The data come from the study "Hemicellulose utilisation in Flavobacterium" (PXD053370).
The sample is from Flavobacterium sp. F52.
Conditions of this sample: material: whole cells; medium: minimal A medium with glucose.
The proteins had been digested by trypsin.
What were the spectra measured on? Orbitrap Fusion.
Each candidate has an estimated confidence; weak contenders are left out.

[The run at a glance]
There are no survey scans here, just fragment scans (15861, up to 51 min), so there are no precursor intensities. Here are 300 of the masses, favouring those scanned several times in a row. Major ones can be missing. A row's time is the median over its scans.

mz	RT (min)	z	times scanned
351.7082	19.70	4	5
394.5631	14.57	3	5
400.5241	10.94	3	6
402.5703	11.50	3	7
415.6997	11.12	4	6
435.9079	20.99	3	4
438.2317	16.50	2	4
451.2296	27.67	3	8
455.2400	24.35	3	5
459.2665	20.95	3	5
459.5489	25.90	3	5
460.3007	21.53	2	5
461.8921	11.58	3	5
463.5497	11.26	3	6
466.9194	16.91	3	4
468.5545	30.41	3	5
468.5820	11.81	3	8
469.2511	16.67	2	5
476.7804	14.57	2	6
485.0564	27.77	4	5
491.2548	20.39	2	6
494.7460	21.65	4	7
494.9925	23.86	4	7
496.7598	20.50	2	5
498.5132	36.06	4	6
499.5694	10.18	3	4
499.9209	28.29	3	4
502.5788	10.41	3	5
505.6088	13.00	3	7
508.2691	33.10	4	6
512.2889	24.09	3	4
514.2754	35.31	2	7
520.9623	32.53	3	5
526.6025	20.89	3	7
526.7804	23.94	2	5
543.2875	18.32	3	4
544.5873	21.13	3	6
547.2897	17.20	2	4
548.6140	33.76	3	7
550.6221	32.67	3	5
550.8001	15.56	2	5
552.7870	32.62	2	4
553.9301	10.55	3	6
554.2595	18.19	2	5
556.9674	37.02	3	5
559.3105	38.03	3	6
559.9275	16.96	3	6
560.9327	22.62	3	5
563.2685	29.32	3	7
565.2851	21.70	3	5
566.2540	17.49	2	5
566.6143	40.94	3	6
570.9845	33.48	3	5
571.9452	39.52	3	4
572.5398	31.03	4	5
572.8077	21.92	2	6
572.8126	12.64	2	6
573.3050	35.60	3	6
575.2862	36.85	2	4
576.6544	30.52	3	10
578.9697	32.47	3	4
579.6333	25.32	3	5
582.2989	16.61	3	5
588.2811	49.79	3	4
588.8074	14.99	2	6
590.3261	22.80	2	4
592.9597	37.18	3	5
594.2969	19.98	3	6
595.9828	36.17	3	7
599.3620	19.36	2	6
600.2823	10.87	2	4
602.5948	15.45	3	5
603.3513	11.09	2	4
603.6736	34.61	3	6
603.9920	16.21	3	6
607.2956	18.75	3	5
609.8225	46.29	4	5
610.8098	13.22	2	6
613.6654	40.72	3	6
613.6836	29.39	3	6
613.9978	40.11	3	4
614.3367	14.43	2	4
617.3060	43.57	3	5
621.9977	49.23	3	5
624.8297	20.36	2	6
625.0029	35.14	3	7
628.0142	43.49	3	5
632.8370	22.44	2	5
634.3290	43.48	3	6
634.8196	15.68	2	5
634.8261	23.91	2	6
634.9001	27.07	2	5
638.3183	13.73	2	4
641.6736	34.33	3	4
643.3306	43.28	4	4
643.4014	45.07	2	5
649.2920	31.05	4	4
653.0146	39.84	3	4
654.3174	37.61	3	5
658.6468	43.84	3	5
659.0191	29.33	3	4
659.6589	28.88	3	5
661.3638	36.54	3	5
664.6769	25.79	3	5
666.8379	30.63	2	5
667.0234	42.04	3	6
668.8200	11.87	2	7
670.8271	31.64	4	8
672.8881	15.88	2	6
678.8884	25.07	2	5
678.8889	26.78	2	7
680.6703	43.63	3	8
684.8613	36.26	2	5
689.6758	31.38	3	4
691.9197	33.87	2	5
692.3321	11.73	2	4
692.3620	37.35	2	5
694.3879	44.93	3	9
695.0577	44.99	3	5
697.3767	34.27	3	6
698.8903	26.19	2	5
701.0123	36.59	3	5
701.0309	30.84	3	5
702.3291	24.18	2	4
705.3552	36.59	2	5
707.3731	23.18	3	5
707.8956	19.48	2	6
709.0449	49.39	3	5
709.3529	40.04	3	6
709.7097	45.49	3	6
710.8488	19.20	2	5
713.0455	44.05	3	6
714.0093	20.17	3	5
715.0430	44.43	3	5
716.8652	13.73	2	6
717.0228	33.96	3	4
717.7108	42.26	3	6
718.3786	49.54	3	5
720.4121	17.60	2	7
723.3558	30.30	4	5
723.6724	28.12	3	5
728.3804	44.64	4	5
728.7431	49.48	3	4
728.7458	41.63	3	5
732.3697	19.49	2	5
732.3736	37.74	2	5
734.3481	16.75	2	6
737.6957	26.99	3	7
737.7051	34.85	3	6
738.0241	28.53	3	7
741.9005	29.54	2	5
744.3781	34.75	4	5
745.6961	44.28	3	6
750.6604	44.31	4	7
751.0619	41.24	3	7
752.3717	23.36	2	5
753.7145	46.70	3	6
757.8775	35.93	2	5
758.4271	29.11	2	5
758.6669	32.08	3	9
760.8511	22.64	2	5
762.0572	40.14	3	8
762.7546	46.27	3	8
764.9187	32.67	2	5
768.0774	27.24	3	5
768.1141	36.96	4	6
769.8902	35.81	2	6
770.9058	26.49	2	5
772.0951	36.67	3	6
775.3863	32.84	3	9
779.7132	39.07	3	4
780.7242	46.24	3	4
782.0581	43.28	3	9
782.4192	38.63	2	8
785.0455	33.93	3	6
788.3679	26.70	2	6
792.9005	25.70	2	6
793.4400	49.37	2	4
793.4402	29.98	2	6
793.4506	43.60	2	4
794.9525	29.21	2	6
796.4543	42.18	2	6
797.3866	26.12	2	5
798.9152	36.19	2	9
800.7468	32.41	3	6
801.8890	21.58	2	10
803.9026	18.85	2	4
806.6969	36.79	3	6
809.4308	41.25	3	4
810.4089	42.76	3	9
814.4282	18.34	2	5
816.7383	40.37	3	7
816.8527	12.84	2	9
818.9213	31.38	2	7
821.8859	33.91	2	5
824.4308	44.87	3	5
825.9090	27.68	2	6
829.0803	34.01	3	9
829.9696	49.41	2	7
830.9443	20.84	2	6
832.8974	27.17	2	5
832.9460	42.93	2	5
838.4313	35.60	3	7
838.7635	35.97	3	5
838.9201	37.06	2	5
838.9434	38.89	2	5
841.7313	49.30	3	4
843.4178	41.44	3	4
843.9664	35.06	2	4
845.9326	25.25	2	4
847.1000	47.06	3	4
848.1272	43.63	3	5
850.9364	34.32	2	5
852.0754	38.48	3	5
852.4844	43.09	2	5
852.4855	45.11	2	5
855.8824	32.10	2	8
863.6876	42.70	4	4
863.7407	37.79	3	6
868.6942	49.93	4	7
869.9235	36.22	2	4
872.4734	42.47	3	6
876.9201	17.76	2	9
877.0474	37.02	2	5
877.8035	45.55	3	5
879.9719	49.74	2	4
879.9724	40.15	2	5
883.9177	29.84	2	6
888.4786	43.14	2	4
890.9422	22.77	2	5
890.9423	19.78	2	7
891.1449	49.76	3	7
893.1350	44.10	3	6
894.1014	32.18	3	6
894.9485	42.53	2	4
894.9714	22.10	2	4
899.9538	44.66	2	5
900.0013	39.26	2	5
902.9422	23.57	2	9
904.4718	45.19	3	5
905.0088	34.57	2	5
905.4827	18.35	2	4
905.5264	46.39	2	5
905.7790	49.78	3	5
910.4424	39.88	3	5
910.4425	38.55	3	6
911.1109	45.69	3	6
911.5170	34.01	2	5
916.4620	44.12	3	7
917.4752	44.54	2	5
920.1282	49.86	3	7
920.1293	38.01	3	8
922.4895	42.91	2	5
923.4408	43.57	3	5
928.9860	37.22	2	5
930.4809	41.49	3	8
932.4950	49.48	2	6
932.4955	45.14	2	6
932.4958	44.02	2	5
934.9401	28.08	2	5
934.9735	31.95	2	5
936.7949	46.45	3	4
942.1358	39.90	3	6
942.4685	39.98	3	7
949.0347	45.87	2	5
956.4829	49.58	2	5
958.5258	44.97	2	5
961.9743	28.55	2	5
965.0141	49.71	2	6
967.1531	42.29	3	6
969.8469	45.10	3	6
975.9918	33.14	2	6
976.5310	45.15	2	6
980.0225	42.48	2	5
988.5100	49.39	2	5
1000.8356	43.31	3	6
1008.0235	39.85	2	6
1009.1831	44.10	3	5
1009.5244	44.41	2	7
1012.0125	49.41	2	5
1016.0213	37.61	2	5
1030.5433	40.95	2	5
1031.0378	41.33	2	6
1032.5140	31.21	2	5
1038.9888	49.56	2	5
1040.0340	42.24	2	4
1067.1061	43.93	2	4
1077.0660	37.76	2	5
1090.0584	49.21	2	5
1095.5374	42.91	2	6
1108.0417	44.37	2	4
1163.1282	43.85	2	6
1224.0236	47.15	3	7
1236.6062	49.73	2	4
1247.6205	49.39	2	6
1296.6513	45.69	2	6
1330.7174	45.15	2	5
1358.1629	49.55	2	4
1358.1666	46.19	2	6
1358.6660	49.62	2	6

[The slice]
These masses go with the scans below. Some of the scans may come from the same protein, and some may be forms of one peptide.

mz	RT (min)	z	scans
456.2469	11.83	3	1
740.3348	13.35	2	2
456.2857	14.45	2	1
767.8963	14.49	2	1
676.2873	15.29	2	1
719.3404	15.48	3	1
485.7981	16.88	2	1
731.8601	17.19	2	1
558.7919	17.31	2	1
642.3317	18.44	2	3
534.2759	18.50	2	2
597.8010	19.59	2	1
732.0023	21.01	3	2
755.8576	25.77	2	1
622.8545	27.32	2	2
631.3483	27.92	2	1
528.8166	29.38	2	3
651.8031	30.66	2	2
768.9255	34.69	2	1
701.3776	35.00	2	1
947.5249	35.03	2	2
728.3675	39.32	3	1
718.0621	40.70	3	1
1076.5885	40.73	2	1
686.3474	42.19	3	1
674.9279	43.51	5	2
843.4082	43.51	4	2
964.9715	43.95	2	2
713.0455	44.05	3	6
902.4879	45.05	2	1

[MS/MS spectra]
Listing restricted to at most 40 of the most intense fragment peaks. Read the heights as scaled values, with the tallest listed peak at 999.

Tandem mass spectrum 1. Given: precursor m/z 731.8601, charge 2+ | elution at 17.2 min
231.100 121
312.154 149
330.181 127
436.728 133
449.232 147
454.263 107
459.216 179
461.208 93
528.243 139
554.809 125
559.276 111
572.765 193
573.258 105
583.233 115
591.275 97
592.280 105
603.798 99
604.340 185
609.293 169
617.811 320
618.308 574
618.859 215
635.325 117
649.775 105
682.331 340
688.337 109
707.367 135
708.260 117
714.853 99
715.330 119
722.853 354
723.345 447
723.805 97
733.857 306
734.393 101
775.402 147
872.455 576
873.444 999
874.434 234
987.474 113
Matched peaks: y5 at 604.340, y7 at 775.402, y8 at 872.455, y8++ at 436.728, y11++ at 617.811, y12++ at 682.331, b5 at 591.275, y11-NH3++ at 609.293, b3-H2O at 312.154, precursor-H2O++ at 722.853, precursor-NH3++ at 723.345
Interpretation: VETFNPGNSVKDR
Confidence: fairly confident
Alternative assignments: none close

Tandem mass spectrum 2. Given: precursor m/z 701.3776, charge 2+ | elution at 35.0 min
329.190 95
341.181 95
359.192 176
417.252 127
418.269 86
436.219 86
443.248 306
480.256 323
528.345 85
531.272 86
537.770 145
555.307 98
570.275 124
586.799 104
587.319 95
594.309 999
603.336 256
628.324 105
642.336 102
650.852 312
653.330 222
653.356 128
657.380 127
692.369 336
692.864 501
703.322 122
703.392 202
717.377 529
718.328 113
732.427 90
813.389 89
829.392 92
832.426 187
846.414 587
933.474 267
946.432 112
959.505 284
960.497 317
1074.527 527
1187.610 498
Matched peaks: y3 at 417.252, y4 at 603.336, y5 at 717.377, y5++ at 359.192, y6 at 846.414, y7 at 959.505, y7++ at 480.256, y8 at 1074.527, y8++ at 537.770, y9 at 1187.610, y9++ at 594.309, y10++ at 650.852, b4 at 443.248, b10++ at 628.324, y6-NH3 at 829.392, y10-NH3++ at 642.336, precursor-H2O++ at 692.369, precursor-NH3++ at 692.864
Interpretation: TLLDLENWNRK
Confidence: confident
Alternative assignments: none close

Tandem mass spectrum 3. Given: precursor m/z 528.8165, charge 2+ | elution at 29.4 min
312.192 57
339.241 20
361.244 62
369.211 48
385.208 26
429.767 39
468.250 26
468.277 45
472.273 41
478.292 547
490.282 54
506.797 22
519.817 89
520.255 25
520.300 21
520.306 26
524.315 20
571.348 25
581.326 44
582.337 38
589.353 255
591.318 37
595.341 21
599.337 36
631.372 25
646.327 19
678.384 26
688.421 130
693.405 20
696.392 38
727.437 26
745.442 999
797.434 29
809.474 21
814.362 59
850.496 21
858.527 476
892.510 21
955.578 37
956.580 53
Matched peaks: y3 at 361.244, y4 at 490.282, y5 at 589.353, y6 at 688.421, y7 at 745.442, y8 at 858.527, y8++ at 429.767, y9 at 955.578, y9++ at 478.292, b3 at 312.192, b4 at 369.211, b5 at 468.277, b7 at 696.392, b8 at 797.434, y4-H2O at 472.273, y5-H2O at 571.348, y7-H2O at 727.437, b7-H2O at 678.384, b9-H2O at 892.510, precursor-H2O++ at 519.817, precursor-NH3++ at 520.306, int. GVVE at 385.208, int. PIGVVE at 595.341
Interpretation: TPIGVVETLK
Confidence: confident
Alternative assignments: none close

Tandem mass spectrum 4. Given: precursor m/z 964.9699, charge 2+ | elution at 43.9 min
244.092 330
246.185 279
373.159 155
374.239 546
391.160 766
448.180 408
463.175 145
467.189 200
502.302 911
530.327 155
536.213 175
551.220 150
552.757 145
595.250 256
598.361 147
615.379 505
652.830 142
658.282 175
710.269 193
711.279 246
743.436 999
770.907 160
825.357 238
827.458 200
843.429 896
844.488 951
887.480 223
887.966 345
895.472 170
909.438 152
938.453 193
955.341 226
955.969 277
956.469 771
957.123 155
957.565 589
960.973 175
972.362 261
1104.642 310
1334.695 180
Matched peaks: y2 at 246.185, y3 at 374.239, y4 at 502.302, y5 at 615.379, y6 at 743.436, y7 at 844.488, y8 at 957.565, y9 at 1104.642, y11 at 1334.695, y14++ at 843.429, b2 at 244.092, b3 at 391.160, b4 at 448.180, b5 at 595.250, b6 at 710.269, b8 at 972.362, y5-NH3 at 598.361, y7-NH3 at 827.458, b8-NH3 at 955.341, precursor-H2O++ at 955.969, precursor-NH3++ at 956.469, int. FGFD at 467.189
Interpretation: NEFGFDDFLTQIQQVK
Confidence: confident
Alternative assignments: none close

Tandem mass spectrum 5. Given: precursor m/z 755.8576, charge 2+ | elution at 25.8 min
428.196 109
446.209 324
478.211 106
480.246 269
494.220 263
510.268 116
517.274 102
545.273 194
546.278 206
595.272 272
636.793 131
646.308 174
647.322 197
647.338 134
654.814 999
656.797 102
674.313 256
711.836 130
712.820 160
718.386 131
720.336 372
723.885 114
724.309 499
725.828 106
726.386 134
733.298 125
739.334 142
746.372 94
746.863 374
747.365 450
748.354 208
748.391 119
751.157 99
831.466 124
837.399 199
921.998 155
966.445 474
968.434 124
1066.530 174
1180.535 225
Matched peaks: y4 at 480.246, y5 at 595.272, y6 at 724.309, y7 at 837.399, y8 at 966.445, y10 at 1180.535, y11++ at 654.814, y12++ at 720.336, b4 at 446.209, b5 at 545.273, b6 at 674.313, y11-NH3++ at 646.308, y12-NH3++ at 711.836, b4-H2O at 428.196, precursor-H2O++ at 746.863, precursor-H2O++ 13C at 747.365
Interpretation: AMKDVEIEDDAFK
Confidence: confident
Alternative assignments: none close

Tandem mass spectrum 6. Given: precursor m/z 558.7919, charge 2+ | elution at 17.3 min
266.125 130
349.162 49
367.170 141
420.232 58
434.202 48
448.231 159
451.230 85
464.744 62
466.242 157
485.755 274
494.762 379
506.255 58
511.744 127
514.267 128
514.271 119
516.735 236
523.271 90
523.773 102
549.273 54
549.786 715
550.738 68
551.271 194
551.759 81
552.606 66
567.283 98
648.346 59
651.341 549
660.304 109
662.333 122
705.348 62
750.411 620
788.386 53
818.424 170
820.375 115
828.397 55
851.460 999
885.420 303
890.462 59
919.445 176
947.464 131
Matched peaks: y3 at 451.230, y5 at 651.341, y6 at 750.411, y7 at 851.460, y8++ at 494.762, y9++ at 523.271, b3 at 266.125, b4 at 367.170, b5 at 466.242, b6 at 567.283, y3-NH3 at 434.202, y8-H2O++ at 485.755, y9-H2O++ at 514.271, b4-H2O at 349.162, b5-H2O at 448.231, b6-H2O at 549.273, b7-H2O at 648.346, precursor-H2O++ at 549.786, y9++ 13C at 523.773
Interpretation: AGHTVTVFER
Confidence: confident
Alternative assignments: none close

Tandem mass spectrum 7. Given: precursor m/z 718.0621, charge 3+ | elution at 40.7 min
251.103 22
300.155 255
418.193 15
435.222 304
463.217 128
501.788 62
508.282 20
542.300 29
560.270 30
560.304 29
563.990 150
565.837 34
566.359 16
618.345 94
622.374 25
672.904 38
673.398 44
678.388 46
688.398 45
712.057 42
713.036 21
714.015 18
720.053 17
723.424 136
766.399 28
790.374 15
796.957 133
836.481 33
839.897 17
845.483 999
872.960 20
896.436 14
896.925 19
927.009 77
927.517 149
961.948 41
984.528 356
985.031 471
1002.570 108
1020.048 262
Matched peaks: y4 at 508.282, y6 at 678.388, y9 at 1002.570, y9++ at 501.788, y10++ at 565.837, y11++ at 622.374, y12++ at 672.904, y13++ at 723.424, y14++ at 796.957, y15++ at 845.483, y16++ at 927.009, y16+++ at 618.345, y17++ at 984.528, y18++ at 1020.048, b3 at 300.155, b4 at 463.217, b5 at 560.270, y15-H2O++ at 836.481, b7-H2O at 790.374, a4 at 435.222, precursor-H2O+++ at 712.057, int. PFTTL at 560.304, int. PFTTLK at 688.398, y16++ 13C at 927.517, y17++ 13C at 985.031
Interpretation: IADYPFTTLKPNLGIVAYR
Confidence: confident
Alternative assignments: none close

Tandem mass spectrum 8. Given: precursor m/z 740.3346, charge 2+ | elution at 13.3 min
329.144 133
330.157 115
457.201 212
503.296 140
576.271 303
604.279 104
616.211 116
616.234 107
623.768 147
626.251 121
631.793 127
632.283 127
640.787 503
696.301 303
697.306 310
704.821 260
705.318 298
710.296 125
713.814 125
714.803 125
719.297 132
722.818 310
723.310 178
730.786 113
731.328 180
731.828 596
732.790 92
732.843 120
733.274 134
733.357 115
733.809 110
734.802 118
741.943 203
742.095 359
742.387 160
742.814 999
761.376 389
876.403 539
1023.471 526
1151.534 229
Matched peaks: y4 at 503.296, y6 at 761.376, y7 at 876.403, y8 at 1023.471, y9 at 1151.534, y9++ at 576.271, y10++ at 640.787, y11++ at 704.821, b3 at 329.144, b4 at 457.201, b5 at 604.279, b6 at 719.297, y10-H2O++ at 631.793, y10-NH3++ at 632.283, y11-NH3++ at 696.301, precursor-H2O++ at 731.328, precursor-NH3++ at 731.828, y11++ 13C at 705.318
Interpretation: AQEQFDEEEARK
Confidence: confident
Alternative assignments: none close

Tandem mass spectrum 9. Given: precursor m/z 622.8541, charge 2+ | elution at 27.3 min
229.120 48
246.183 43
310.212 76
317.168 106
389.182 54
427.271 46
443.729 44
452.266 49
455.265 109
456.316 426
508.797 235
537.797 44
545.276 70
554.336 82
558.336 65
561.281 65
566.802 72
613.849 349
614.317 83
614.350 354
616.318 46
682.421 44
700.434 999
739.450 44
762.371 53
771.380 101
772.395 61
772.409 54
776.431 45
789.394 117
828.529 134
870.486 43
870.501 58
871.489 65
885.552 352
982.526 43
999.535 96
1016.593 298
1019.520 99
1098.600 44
Matched peaks: y2 at 246.183, y4 at 456.316, y6 at 700.434, y7 at 828.529, y8 at 885.552, y9 at 1016.593, y9++ at 508.797, y10++ at 558.336, b2 at 229.120, b5 at 545.276, b7 at 789.394, b8++ at 443.729, b9 at 999.535, b10 at 1098.600, b7-H2O at 771.380, b9-NH3 at 982.526, precursor-H2O++ at 613.849, precursor-NH3++ at 614.350, int. PIV at 310.212, int. PFPI at 455.265, int. PFPIV at 554.336
Interpretation: EVMGKPFPIVK
Confidence: confident
Alternative assignments: none close

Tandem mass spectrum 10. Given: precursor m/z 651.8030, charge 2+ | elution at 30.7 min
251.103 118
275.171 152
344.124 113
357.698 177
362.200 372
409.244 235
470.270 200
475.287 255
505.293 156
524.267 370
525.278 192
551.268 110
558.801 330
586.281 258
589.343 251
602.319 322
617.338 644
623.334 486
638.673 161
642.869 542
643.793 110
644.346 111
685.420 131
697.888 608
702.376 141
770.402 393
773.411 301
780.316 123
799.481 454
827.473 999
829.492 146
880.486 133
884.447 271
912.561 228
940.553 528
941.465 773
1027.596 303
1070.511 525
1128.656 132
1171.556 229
Matched peaks: y3 at 409.244, y4 at 524.267, y5 at 623.334, y6 at 770.402, y7 at 884.447, y8 at 941.465, y9 at 1070.511, y10 at 1171.556, y10++ at 586.281, b3-H2O at 344.124
Interpretation: MTEGNFVDYVK
Confidence: confident
Alternative assignments: none close

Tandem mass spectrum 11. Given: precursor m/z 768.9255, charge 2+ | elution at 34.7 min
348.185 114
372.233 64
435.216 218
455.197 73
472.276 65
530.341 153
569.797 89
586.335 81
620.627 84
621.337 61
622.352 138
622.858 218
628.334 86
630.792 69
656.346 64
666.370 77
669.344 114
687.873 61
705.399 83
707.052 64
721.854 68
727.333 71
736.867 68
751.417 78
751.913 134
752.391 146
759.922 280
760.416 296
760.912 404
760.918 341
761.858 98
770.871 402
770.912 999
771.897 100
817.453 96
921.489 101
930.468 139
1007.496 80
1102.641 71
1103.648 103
Matched peaks: y3 at 348.185, y4 at 435.216, b4 at 530.341, b9 at 1102.641, b10-H2O++ at 586.335, precursor-H2O++ at 759.922, precursor-NH3++ at 760.416, precursor-NH3++ 13C at 760.912, precursor-NH3++ 13C at 760.918
Interpretation: FIIRPNFTLSSNK
Confidence: fairly confident
Alternative assignments: none close

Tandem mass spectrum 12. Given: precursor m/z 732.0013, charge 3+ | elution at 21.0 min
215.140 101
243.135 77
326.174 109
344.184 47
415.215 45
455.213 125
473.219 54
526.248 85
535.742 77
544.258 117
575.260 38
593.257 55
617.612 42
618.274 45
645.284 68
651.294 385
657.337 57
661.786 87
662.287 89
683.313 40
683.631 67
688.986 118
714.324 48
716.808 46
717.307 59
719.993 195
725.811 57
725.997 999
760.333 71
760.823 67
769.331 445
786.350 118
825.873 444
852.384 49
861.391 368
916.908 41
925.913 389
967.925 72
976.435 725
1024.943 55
Matched peaks: y3 at 415.215, y6 at 786.350, y8++ at 535.742, y9++ at 593.257, y10++ at 661.786, y11++ at 725.811, y12++ at 769.331, y13++ at 825.873, y14++ at 861.391, y15++ at 925.913, y15+++ at 617.612, y16++ at 976.435, y16+++ at 651.294, y17+++ at 688.986, b2 at 243.135, b3 at 344.184, b4 at 473.219, b5 at 544.258, b6 at 657.337, y11-H2O++ at 716.808, y11-NH3++ at 717.307, y14-H2O++ at 852.384, y15-H2O++ at 916.908, y16-NH3++ at 967.925, b3-H2O at 326.174, b4-H2O at 455.213, b5-H2O at 526.248, b13-H2O++ at 760.333, b13-NH3++ at 760.823, a2 at 215.140, precursor-H2O+++ at 725.997, y10++ 13C at 662.287
Interpretation: ELTEALSQHDFHEQNMHK
Confidence: confident
Alternative assignments: none close

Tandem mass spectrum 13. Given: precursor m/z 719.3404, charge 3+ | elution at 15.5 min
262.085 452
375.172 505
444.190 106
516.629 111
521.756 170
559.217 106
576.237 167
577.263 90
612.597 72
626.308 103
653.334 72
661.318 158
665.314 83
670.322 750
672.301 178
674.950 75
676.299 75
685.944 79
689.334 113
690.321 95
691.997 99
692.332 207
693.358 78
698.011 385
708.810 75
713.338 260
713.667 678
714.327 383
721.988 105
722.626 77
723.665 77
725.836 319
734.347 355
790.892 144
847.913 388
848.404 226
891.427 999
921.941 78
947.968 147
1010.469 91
Matched peaks: y9++ at 521.756, y12++ at 670.322, y13++ at 734.347, y14++ at 790.892, y15++ at 847.913, y16++ at 891.427, y17++ at 947.968, b2 at 262.085, b3 at 375.172, b5 at 576.237, b6 at 689.334, y10-H2O++ at 577.263, y12-H2O++ at 661.318, y13-NH3++ at 725.836, b4-H2O at 444.190, b5-NH3 at 559.217, b6-NH3 at 672.301, precursor-CH4SO+++ at 698.011, precursor-H2O+++ at 713.338, precursor-NH3+++ at 713.667
Interpretation: M(+15.99)NLSNLQPAEGSTHN(+0.98)QNKR
Confidence: doubtful
Alternative assignments: M(+15.99)NLSNLQPAEGSTHNQN(+0.98)KR, doubtful; M(+15.99)NLSNLQPAEGSTHNQ(+0.98)NKR, doubtful
These differ only in where the modification sits.

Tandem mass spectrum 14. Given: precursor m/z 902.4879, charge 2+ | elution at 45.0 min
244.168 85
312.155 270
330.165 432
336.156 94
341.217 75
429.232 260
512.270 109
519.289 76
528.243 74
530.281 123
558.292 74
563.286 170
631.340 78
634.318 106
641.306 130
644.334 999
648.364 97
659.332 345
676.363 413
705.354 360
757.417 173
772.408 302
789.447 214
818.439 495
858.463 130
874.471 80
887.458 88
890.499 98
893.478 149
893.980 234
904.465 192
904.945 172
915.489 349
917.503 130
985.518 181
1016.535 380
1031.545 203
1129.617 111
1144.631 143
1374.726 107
Matched peaks: y2 at 244.168, y4 at 519.289, y5 at 634.318, y6 at 705.354, y7 at 818.439, y8 at 917.503, y9 at 1031.545, y10 at 1144.631, y12 at 1374.726, b3 at 330.165, b4 at 429.232, b5 at 530.281, b7 at 772.408, b9 at 985.518, b3-H2O at 312.155, b5-H2O at 512.270, b6-H2O at 641.306
Interpretation: DTLVTELNVLADFQPK isolated at M+1
Confidence: fairly confident
Alternative assignments: none close

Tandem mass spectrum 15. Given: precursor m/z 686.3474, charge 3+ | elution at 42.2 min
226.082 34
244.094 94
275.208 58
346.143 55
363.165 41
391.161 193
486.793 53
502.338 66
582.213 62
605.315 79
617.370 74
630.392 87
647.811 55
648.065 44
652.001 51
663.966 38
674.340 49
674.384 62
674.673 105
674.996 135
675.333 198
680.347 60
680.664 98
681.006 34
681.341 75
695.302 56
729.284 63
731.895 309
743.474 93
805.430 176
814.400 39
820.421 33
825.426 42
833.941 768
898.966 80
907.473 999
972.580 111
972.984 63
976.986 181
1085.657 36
Against scan 4, the neutral mass is about 128.10 Da heavier. The peaks in common include scan 4's b2 and b3. Moved by the same mass: that scan's y3 to 502.338 (y4 here), y4 to 630.392 (y5 here), y5 to 743.474 (y6 here), y7 to 972.580 (y8 here), y8 to 1085.657 (y9 here).
Matched peaks: y2 at 275.208, y4 at 502.338, y5 at 630.392, y6 at 743.474, y8 at 972.580, y8++ at 486.793, y9 at 1085.657, y11++ at 674.384, y12++ at 731.895, y13++ at 805.430, y14++ at 833.941, y15++ at 907.473, y15+++ at 605.315, b2 at 244.094, b3 at 391.161, y14-NH3++ at 825.426, y15-NH3++ at 898.966, b2-H2O at 226.082, a3 at 363.165, precursor-H2O+++ at 680.347
Interpretation: NEFGFDDFLTQIQQVKK
Confidence: confident
Alternative assignments: none close

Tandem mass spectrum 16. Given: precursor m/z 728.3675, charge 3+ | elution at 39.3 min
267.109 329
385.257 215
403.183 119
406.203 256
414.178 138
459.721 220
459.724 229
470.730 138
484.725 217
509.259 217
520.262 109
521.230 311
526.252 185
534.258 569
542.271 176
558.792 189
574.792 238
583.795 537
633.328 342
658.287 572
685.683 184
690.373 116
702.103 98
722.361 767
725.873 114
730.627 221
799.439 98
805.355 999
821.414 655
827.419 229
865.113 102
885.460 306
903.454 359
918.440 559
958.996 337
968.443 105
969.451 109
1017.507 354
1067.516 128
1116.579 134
Matched peaks: y4 at 406.203, y5 at 521.230, y6 at 658.287, y7 at 805.355, y7++ at 403.183, y8 at 918.440, y8++ at 459.724, y9 at 1017.507, y9++ at 509.259, y10 at 1116.579, y10++ at 558.792, y15++ at 821.414, y16++ at 885.460, y17++ at 958.996, b2 at 267.109, b3 at 414.178, b4 at 542.271, b8 at 968.443, b8++ at 484.725, b9 at 1067.516, b9++ at 534.258, b10++ at 583.795, b11++ at 633.328, b10-H2O++ at 574.792, precursor-H2O+++ at 722.361, int. PDDVV at 526.252, b8 13C at 969.451
Interpretation: EHFKPDDVVVVLFHDSGSR
Confidence: confident
Alternative assignments: none close

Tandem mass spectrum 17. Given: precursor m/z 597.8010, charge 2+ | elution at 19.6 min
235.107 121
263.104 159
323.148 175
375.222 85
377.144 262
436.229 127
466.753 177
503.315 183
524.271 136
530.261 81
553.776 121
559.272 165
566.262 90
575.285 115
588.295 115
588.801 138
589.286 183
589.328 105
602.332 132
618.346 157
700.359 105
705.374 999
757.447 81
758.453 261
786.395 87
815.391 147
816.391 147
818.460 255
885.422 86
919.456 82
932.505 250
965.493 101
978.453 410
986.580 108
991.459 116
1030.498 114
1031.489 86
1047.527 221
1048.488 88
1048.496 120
Matched peaks: y3 at 375.222, y4 at 503.315, y5 at 618.346, y6 at 705.374, y7 at 818.460, y8 at 932.505, y8++ at 466.753, y9 at 1047.527, y9++ at 524.271, b2 at 263.104, b3 at 377.144, b9 at 1048.496, b9-H2O at 1030.498, a2 at 235.107, precursor-H2O++ at 588.801, precursor-NH3++ at 589.286
Interpretation: FDNLSDKLDK
Confidence: confident
Alternative assignments: none close

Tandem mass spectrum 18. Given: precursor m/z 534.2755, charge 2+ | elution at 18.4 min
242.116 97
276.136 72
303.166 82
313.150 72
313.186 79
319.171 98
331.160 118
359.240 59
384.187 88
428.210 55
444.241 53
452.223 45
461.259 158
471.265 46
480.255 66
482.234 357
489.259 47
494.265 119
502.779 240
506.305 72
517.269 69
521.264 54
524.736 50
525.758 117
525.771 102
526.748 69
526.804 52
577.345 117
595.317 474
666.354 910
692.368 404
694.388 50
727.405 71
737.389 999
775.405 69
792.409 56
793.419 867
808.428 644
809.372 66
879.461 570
Matched peaks: y3 at 319.171, y4 at 482.234, y5 at 595.317, y6 at 666.354, y7 at 737.389, y8 at 808.428, y9 at 879.461
Interpretation: DAAAAAIYGSR isolated at M+2
Confidence: fairly confident
Alternative assignments: none close

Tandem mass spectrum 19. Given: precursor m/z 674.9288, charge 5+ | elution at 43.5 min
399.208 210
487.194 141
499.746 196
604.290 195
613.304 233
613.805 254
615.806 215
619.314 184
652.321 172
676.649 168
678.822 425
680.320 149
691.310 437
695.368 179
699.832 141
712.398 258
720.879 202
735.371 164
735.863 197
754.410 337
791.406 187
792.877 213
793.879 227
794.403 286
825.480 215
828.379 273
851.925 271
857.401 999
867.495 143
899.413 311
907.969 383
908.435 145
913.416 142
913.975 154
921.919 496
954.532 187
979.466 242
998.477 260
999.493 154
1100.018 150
Matched peaks: y4 at 604.290, y5 at 691.310, y6 at 828.379, y7 at 899.413, y8 at 998.477, y8++ at 499.746, y10++ at 613.304, y11++ at 678.822, y12++ at 735.371, y13++ at 792.877, y14++ at 857.401, y15++ at 921.919, b6 at 712.398, b7 at 825.480, b11++ at 615.806, y15-NH3++ at 913.416, b6-NH3 at 695.368, b13-NH3++ at 699.832, b18-NH3++ at 999.493, y10++ 13C at 613.805
Interpretation: QDKVQIISC(+57.02)TGANLEEDIMNLVAHSHYER
Confidence: confident
Alternative assignments: none close

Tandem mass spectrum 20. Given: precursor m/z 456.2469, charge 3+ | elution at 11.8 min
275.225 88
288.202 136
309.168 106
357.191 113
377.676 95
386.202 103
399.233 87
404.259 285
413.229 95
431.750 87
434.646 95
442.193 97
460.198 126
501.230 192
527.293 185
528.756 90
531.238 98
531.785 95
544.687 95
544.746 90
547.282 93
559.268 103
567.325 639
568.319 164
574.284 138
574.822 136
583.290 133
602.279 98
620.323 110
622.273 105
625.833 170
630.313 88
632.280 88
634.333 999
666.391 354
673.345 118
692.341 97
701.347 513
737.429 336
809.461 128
Matched peaks: y3 at 404.259, y4 at 567.325, y5 at 666.391, y6 at 737.429, y11++ at 634.333, b5 at 559.268, b6 at 630.313, b7 at 701.347, a7 at 673.345, int. KDAA at 386.202
Interpretation: VTDKDAAVYTRK
Confidence: confident
Alternative assignments: none close

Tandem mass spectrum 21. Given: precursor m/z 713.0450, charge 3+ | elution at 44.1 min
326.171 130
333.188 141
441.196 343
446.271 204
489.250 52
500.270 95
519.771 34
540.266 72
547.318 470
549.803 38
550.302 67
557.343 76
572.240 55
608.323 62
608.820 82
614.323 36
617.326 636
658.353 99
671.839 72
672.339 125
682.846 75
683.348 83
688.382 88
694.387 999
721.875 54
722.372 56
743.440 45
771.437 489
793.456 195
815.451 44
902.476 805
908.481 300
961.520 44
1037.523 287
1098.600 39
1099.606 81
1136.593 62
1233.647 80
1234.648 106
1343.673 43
Matched peaks: none made
Interpretation: unknown

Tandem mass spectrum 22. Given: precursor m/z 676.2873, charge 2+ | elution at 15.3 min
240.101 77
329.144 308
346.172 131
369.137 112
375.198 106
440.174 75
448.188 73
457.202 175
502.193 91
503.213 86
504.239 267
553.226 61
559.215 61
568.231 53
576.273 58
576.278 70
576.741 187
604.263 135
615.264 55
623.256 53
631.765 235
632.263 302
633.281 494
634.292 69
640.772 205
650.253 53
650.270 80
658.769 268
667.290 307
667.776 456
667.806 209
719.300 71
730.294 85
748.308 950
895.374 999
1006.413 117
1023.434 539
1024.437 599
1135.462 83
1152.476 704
Compared with scan 8, the neutral mass is about 128.09 Da lighter. The peaks in common include scan 8's b3, b4 and b6. Moved by the same mass: that scan's y4 to 375.198 (y3 here), y6 to 633.281 (y5 here), y7 to 748.308 (y6 here), y8 to 895.374 (y7 here), y9 to 1023.434 (y8 here).
Matched peaks: y3 at 375.198, y4 at 504.239, y5 at 633.281, y6 at 748.308, y7 at 895.374, y7++ at 448.188, y8 at 1023.434, y9 at 1152.476, y9++ at 576.741, y10++ at 640.772, b3 at 329.144, b4 at 457.202, b6 at 719.300, y6-H2O at 730.294, y8-NH3 at 1006.413, y8-H2O++ at 503.213, y9-NH3++ at 568.231, y10-H2O++ at 631.765, y10-NH3++ at 632.263, b4-NH3 at 440.174, precursor-H2O++ at 667.290, precursor-NH3++ at 667.776, y8 13C at 1024.437
Interpretation: AQEQFDEEEAR
Confidence: confident
Alternative assignments: none close

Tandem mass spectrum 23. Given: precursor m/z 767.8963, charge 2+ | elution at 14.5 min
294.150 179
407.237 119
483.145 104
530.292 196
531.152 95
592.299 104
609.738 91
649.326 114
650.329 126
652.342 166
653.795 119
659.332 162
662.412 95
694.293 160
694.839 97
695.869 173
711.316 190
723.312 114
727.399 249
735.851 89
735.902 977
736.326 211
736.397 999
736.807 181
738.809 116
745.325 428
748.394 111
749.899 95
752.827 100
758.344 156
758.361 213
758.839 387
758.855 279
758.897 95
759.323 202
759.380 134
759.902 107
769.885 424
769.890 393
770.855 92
Matched peaks: y2 at 294.150, y3 at 407.237, y5 at 649.326, y6 at 748.394, y12++ at 695.869, b6 at 530.292, b7 at 659.332, b13++ at 694.839, precursor-H2O++ at 758.897, precursor-NH3++ at 759.380
Interpretation: GSGTKVEQVNQLM(+15.99)K
Confidence: confident
Alternative assignments: none close

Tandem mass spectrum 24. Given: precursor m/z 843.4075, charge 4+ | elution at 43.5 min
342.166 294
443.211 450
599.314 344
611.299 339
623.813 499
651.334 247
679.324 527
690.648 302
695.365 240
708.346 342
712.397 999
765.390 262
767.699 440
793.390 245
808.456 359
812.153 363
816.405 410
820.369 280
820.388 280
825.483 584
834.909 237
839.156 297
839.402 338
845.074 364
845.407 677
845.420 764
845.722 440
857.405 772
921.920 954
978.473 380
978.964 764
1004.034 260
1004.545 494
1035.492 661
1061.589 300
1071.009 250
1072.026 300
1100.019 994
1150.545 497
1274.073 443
Same neutral mass as scan 19, at another charge and at about the same time. Shared peaks include scan 19's b6, b7, y14++ and y15++.
Matched peaks: y14++ at 857.405, y15++ at 921.920, y16++ at 978.473, y17++ at 1035.492, y17+++ at 690.648, y18++ at 1071.009, y21+++ at 820.369, b5 at 599.314, b6 at 712.397, b7 at 825.483, b12++ at 651.334, b13++ at 708.346, b6-NH3 at 695.365, b7-NH3 at 808.456, precursor-NH3++++ at 839.156, precursor-NH3++++ 13C at 839.402
Interpretation: QDKVQIISC(+57.02)TGANLEEDIMNLVAHSHYER
Confidence: fairly confident
Alternative assignments: none close

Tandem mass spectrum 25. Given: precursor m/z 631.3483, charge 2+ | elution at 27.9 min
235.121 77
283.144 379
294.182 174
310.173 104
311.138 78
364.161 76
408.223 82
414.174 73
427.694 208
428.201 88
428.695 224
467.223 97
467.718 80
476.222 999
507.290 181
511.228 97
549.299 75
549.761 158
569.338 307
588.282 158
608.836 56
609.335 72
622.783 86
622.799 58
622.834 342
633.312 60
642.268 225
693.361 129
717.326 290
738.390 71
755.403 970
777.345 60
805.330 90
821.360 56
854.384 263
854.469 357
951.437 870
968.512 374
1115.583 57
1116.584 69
Matched peaks: y2 at 294.182, y3 at 408.223, y4 at 507.290, y6 at 693.361, b5 at 569.338, b7 at 755.403, b8 at 854.469, b9 at 968.512, b10 at 1115.583, precursor-NH3++ at 622.834, b10 13C at 1116.584
Interpretation: RALLDADVNFK
Confidence: confident
Alternative assignments: none close
Likely also present: YFPHEFMYK [z=2] - y2 at 310.173, b2 at 311.138, y4 at 588.282, y5 at 717.326, b6 at 821.360, y6 at 854.384, y7 at 951.437

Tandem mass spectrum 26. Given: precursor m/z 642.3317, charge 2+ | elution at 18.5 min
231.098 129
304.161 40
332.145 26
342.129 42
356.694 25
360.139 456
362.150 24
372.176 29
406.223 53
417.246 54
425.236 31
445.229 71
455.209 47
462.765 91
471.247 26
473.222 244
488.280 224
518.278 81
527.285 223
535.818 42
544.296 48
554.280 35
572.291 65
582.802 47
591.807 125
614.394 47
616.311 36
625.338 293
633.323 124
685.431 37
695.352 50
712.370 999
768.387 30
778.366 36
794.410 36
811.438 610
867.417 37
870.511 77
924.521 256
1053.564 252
Matched peaks: y2 at 304.161, y3 at 417.246, y4 at 488.280, y5 at 625.338, y6 at 712.370, y7 at 811.438, y7++ at 406.223, y8 at 924.521, y8++ at 462.765, y9 at 1053.564, y9++ at 527.285, y10++ at 591.807, b2 at 231.098, b3 at 360.139, b4 at 473.222, b5 at 572.291, b8 at 867.417, y7-NH3 at 794.410, y9-H2O++ at 518.278, y10-H2O++ at 582.802, b3-H2O at 342.129, b4-H2O at 455.209, b5-H2O at 554.280, b7-H2O at 778.366, a3 at 332.145, a4 at 445.229, a5 at 544.296, precursor-H2O++ at 633.323, int. EEL at 372.176
Interpretation: TEELVSHAIER
Confidence: confident
Alternative assignments: none close

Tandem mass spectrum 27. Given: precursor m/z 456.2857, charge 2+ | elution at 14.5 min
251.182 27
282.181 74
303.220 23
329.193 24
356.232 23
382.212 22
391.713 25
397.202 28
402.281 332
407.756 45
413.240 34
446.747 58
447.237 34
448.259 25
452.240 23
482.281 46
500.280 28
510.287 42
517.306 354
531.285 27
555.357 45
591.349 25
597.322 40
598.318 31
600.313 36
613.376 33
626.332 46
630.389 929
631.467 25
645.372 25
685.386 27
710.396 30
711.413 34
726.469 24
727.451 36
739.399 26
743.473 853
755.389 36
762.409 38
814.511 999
Matched peaks: y2 at 303.220, y3 at 402.281, y4 at 517.306, y5 at 630.389, y6 at 743.473, y7 at 814.511, y7++ at 407.756, b3 at 282.181, b5 at 510.287, y4-NH3 at 500.280, y5-NH3 at 613.376, b6-H2O at 591.349, int. AIID at 413.240
Interpretation: PAIIDVKR
Confidence: confident
Alternative assignments: none close

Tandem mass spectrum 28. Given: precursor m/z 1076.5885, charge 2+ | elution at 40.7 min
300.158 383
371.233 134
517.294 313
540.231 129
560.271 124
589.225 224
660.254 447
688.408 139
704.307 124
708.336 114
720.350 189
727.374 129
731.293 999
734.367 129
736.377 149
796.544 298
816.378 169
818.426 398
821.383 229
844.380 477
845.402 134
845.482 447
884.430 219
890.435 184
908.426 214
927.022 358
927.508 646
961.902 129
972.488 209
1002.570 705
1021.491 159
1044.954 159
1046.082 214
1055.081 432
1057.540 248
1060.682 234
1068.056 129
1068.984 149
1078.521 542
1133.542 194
Same neutral mass as scan 7, in a different charge state and at about the same time. Recurring here: scan 7's b3, b5, y9, y15++ and y16++.
Matched peaks: y9 at 1002.570, y15++ at 845.482, y16++ at 927.022, b3 at 300.158, b5 at 560.271
Interpretation: IADYPFTTLKPNLGIVAYR
Confidence: tentative
Alternative assignments: none close

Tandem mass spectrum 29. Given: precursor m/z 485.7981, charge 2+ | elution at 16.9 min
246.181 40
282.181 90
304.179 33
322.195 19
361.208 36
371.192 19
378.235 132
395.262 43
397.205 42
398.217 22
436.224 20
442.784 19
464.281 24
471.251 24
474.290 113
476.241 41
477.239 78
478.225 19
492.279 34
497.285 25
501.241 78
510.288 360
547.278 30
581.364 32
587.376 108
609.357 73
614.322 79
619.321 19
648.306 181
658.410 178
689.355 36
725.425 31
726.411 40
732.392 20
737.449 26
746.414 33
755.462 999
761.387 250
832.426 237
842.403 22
Matched peaks: y2 at 246.181, y3 at 361.208, y4 at 474.290, y5 at 587.376, y6 at 658.410, y7 at 755.462, y7++ at 378.235, b7 at 725.425, y7-H2O at 737.449, int. PAI at 282.181, int. PAII at 395.262, int. PAIID at 510.288, int. PAIIDV at 609.357
Interpretation: SKPAIIDVK
Confidence: confident
Alternative assignments: none close

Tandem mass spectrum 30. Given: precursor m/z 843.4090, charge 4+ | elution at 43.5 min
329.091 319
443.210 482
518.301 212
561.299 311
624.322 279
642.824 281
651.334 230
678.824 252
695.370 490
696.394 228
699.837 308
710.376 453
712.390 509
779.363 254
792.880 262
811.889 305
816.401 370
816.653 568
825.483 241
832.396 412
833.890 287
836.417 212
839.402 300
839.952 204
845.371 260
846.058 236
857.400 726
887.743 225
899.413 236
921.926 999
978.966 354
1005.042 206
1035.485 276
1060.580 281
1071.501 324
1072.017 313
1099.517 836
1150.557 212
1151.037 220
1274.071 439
Same neutral mass as scan 19, in a different charge state and at about the same time. Recurring here: scan 19's b6, b7, y7, y11++, y13++, y14++ and y15++.
Matched peaks: y7 at 899.413, y11++ at 678.824, y13++ at 792.880, y14++ at 857.400, y15++ at 921.926, y17++ at 1035.485, y19++ at 1099.517, b6 at 712.390, b7 at 825.483, b12++ at 651.334, b6-NH3 at 695.370, b12-NH3++ at 642.824, b13-NH3++ at 699.837
Interpretation: QDKVQIISC(+57.02)TGANLEEDIMNLVAHSHYER
Confidence: fairly confident
Alternative assignments: none close

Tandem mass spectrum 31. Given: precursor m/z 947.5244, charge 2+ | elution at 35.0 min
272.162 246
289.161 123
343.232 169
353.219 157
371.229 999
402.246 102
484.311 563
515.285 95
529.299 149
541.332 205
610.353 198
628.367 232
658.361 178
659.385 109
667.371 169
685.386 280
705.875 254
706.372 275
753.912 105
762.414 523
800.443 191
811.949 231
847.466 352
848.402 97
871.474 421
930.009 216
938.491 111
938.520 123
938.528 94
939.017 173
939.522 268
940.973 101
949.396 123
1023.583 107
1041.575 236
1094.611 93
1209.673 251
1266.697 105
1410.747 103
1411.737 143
Matched peaks: y2 at 289.161, y3 at 402.246, y5 at 658.361, y7 at 800.443, y8 at 871.474, y10 at 1041.575, y12 at 1209.673, y13 at 1266.697, y15 at 1410.747, y15++ at 705.875, y16++ at 762.414, y17++ at 811.949, y18++ at 847.466, b3 at 272.162, b4 at 371.229, b5 at 484.311, b6 at 541.332, b7 at 628.367, b8 at 685.386, b12 at 1023.583, b13 at 1094.611, y16-NH3++ at 753.912, b4-H2O at 353.219, b7-H2O at 610.353, b8-H2O at 667.371, a4 at 343.232, precursor-H2O++ at 938.520, precursor-NH3++ at 939.017, y15++ 13C at 706.372, precursor-NH3++ 13C at 939.522
Interpretation: TVAVIGSGPAGLAAAQQLNR
Confidence: confident
Alternative assignments: none close

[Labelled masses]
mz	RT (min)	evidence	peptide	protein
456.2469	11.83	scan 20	VTDKDAAVYTRK	Cystathionine beta-synthase (A0AAC9CZC2)
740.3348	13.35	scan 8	AQEQFDEEEARK	ffh
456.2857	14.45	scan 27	PAIIDVKR	ffh
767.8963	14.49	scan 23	GSGTKVEQVNQLM(+15.99)K	ffh
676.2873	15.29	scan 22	AQEQFDEEEAR	ffh
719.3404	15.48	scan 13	M(+15.99)NLSNLQPAEGSTHN(+0.98)QNKR (site uncertain)	rplO
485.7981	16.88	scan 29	SKPAIIDVK	ffh
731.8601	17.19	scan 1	VETFNPGNSVKDR	Cystathionine beta-synthase (A0AAC9CZC2)
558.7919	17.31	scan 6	AGHTVTVFER	Glutamate synthase [NADPH] small chain (A0AAC9CZ13)
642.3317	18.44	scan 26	TEELVSHAIER	Cystathionine beta-synthase (A0AAC9CZC2)
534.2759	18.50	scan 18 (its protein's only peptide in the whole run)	DAAAAAIYGSR isolated at M+2	TonB-linked outer membrane protein, SusC/RagA family (A0ABY0LY82) (rests on one peptide)
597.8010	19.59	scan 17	FDNLSDKLDK	ffh
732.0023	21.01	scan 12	ELTEALSQHDFHEQNMHK	-
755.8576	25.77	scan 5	AMKDVEIEDDAFK	ffh
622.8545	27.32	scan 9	EVMGKPFPIVK	Cystathionine beta-synthase (A0AAC9CZC2)
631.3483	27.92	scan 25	RALLDADVNFK	ffh
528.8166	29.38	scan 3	TPIGVVETLK	-
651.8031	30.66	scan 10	MTEGNFVDYVK	obg
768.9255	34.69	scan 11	FIIRPNFTLSSNK	-
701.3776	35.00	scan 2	TLLDLENWNRK	-
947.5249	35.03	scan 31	TVAVIGSGPAGLAAAQQLNR	Glutamate synthase [NADPH] small chain (A0AAC9CZ13)
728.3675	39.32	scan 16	EHFKPDDVVVVLFHDSGSR	Cystathionine beta-synthase (A0AAC9CZC2)
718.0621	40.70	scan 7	IADYPFTTLKPNLGIVAYR	obg
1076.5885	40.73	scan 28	IADYPFTTLKPNLGIVAYR (uncertain)	obg, if the peptide is right
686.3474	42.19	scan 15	NEFGFDDFLTQIQQVKK	ffh
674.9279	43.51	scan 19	QDKVQIISC(+57.02)TGANLEEDIMNLVAHSHYER	-
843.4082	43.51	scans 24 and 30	QDKVQIISC(+57.02)TGANLEEDIMNLVAHSHYER	-
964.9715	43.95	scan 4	NEFGFDDFLTQIQQVK	ffh
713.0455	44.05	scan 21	unlabelled	-
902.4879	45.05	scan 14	DTLVTELNVLADFQPK isolated at M+1	Ribokinase-like domain-containing protein (A0A444W232)

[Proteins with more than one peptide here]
- Scans 1, 9, 16, 20 and 26: 5 peptides of Cystathionine beta-synthase (cbs_2, A0AAC9CZC2, Flavobacterium anhuiense). These scans cover residues 34-46, 254-265, 290-308, 349-359 and 402-412 of its 453 residues.
- Scans 4, 5, 8, 15, 17, 22, 23, 25, 27 and 29: 10 peptides of Signal recognition particle protein (ffh, A0A444VSZ6, Flavobacterium anhuiense). These scans cover residues 2-11, 36-46, 306-317, 325-341, 358-370, 385-394 and 401-414 of its 454 residues.
- Scans 6 and 31: 2 peptides of Glutamate synthase [NADPH] small chain (gltB_2, A0AAC9CZ13, Flavobacterium anhuiense). These scans cover residues 145-174 of its 484 residues.
- Scans 7 and 10: 2 peptides of GTPase Obg (obg, A0A444VWI2, Flavobacterium anhuiense). These scans cover residues 12-22 and 200-218 of its 344 residues. Scan 28 may belong here too.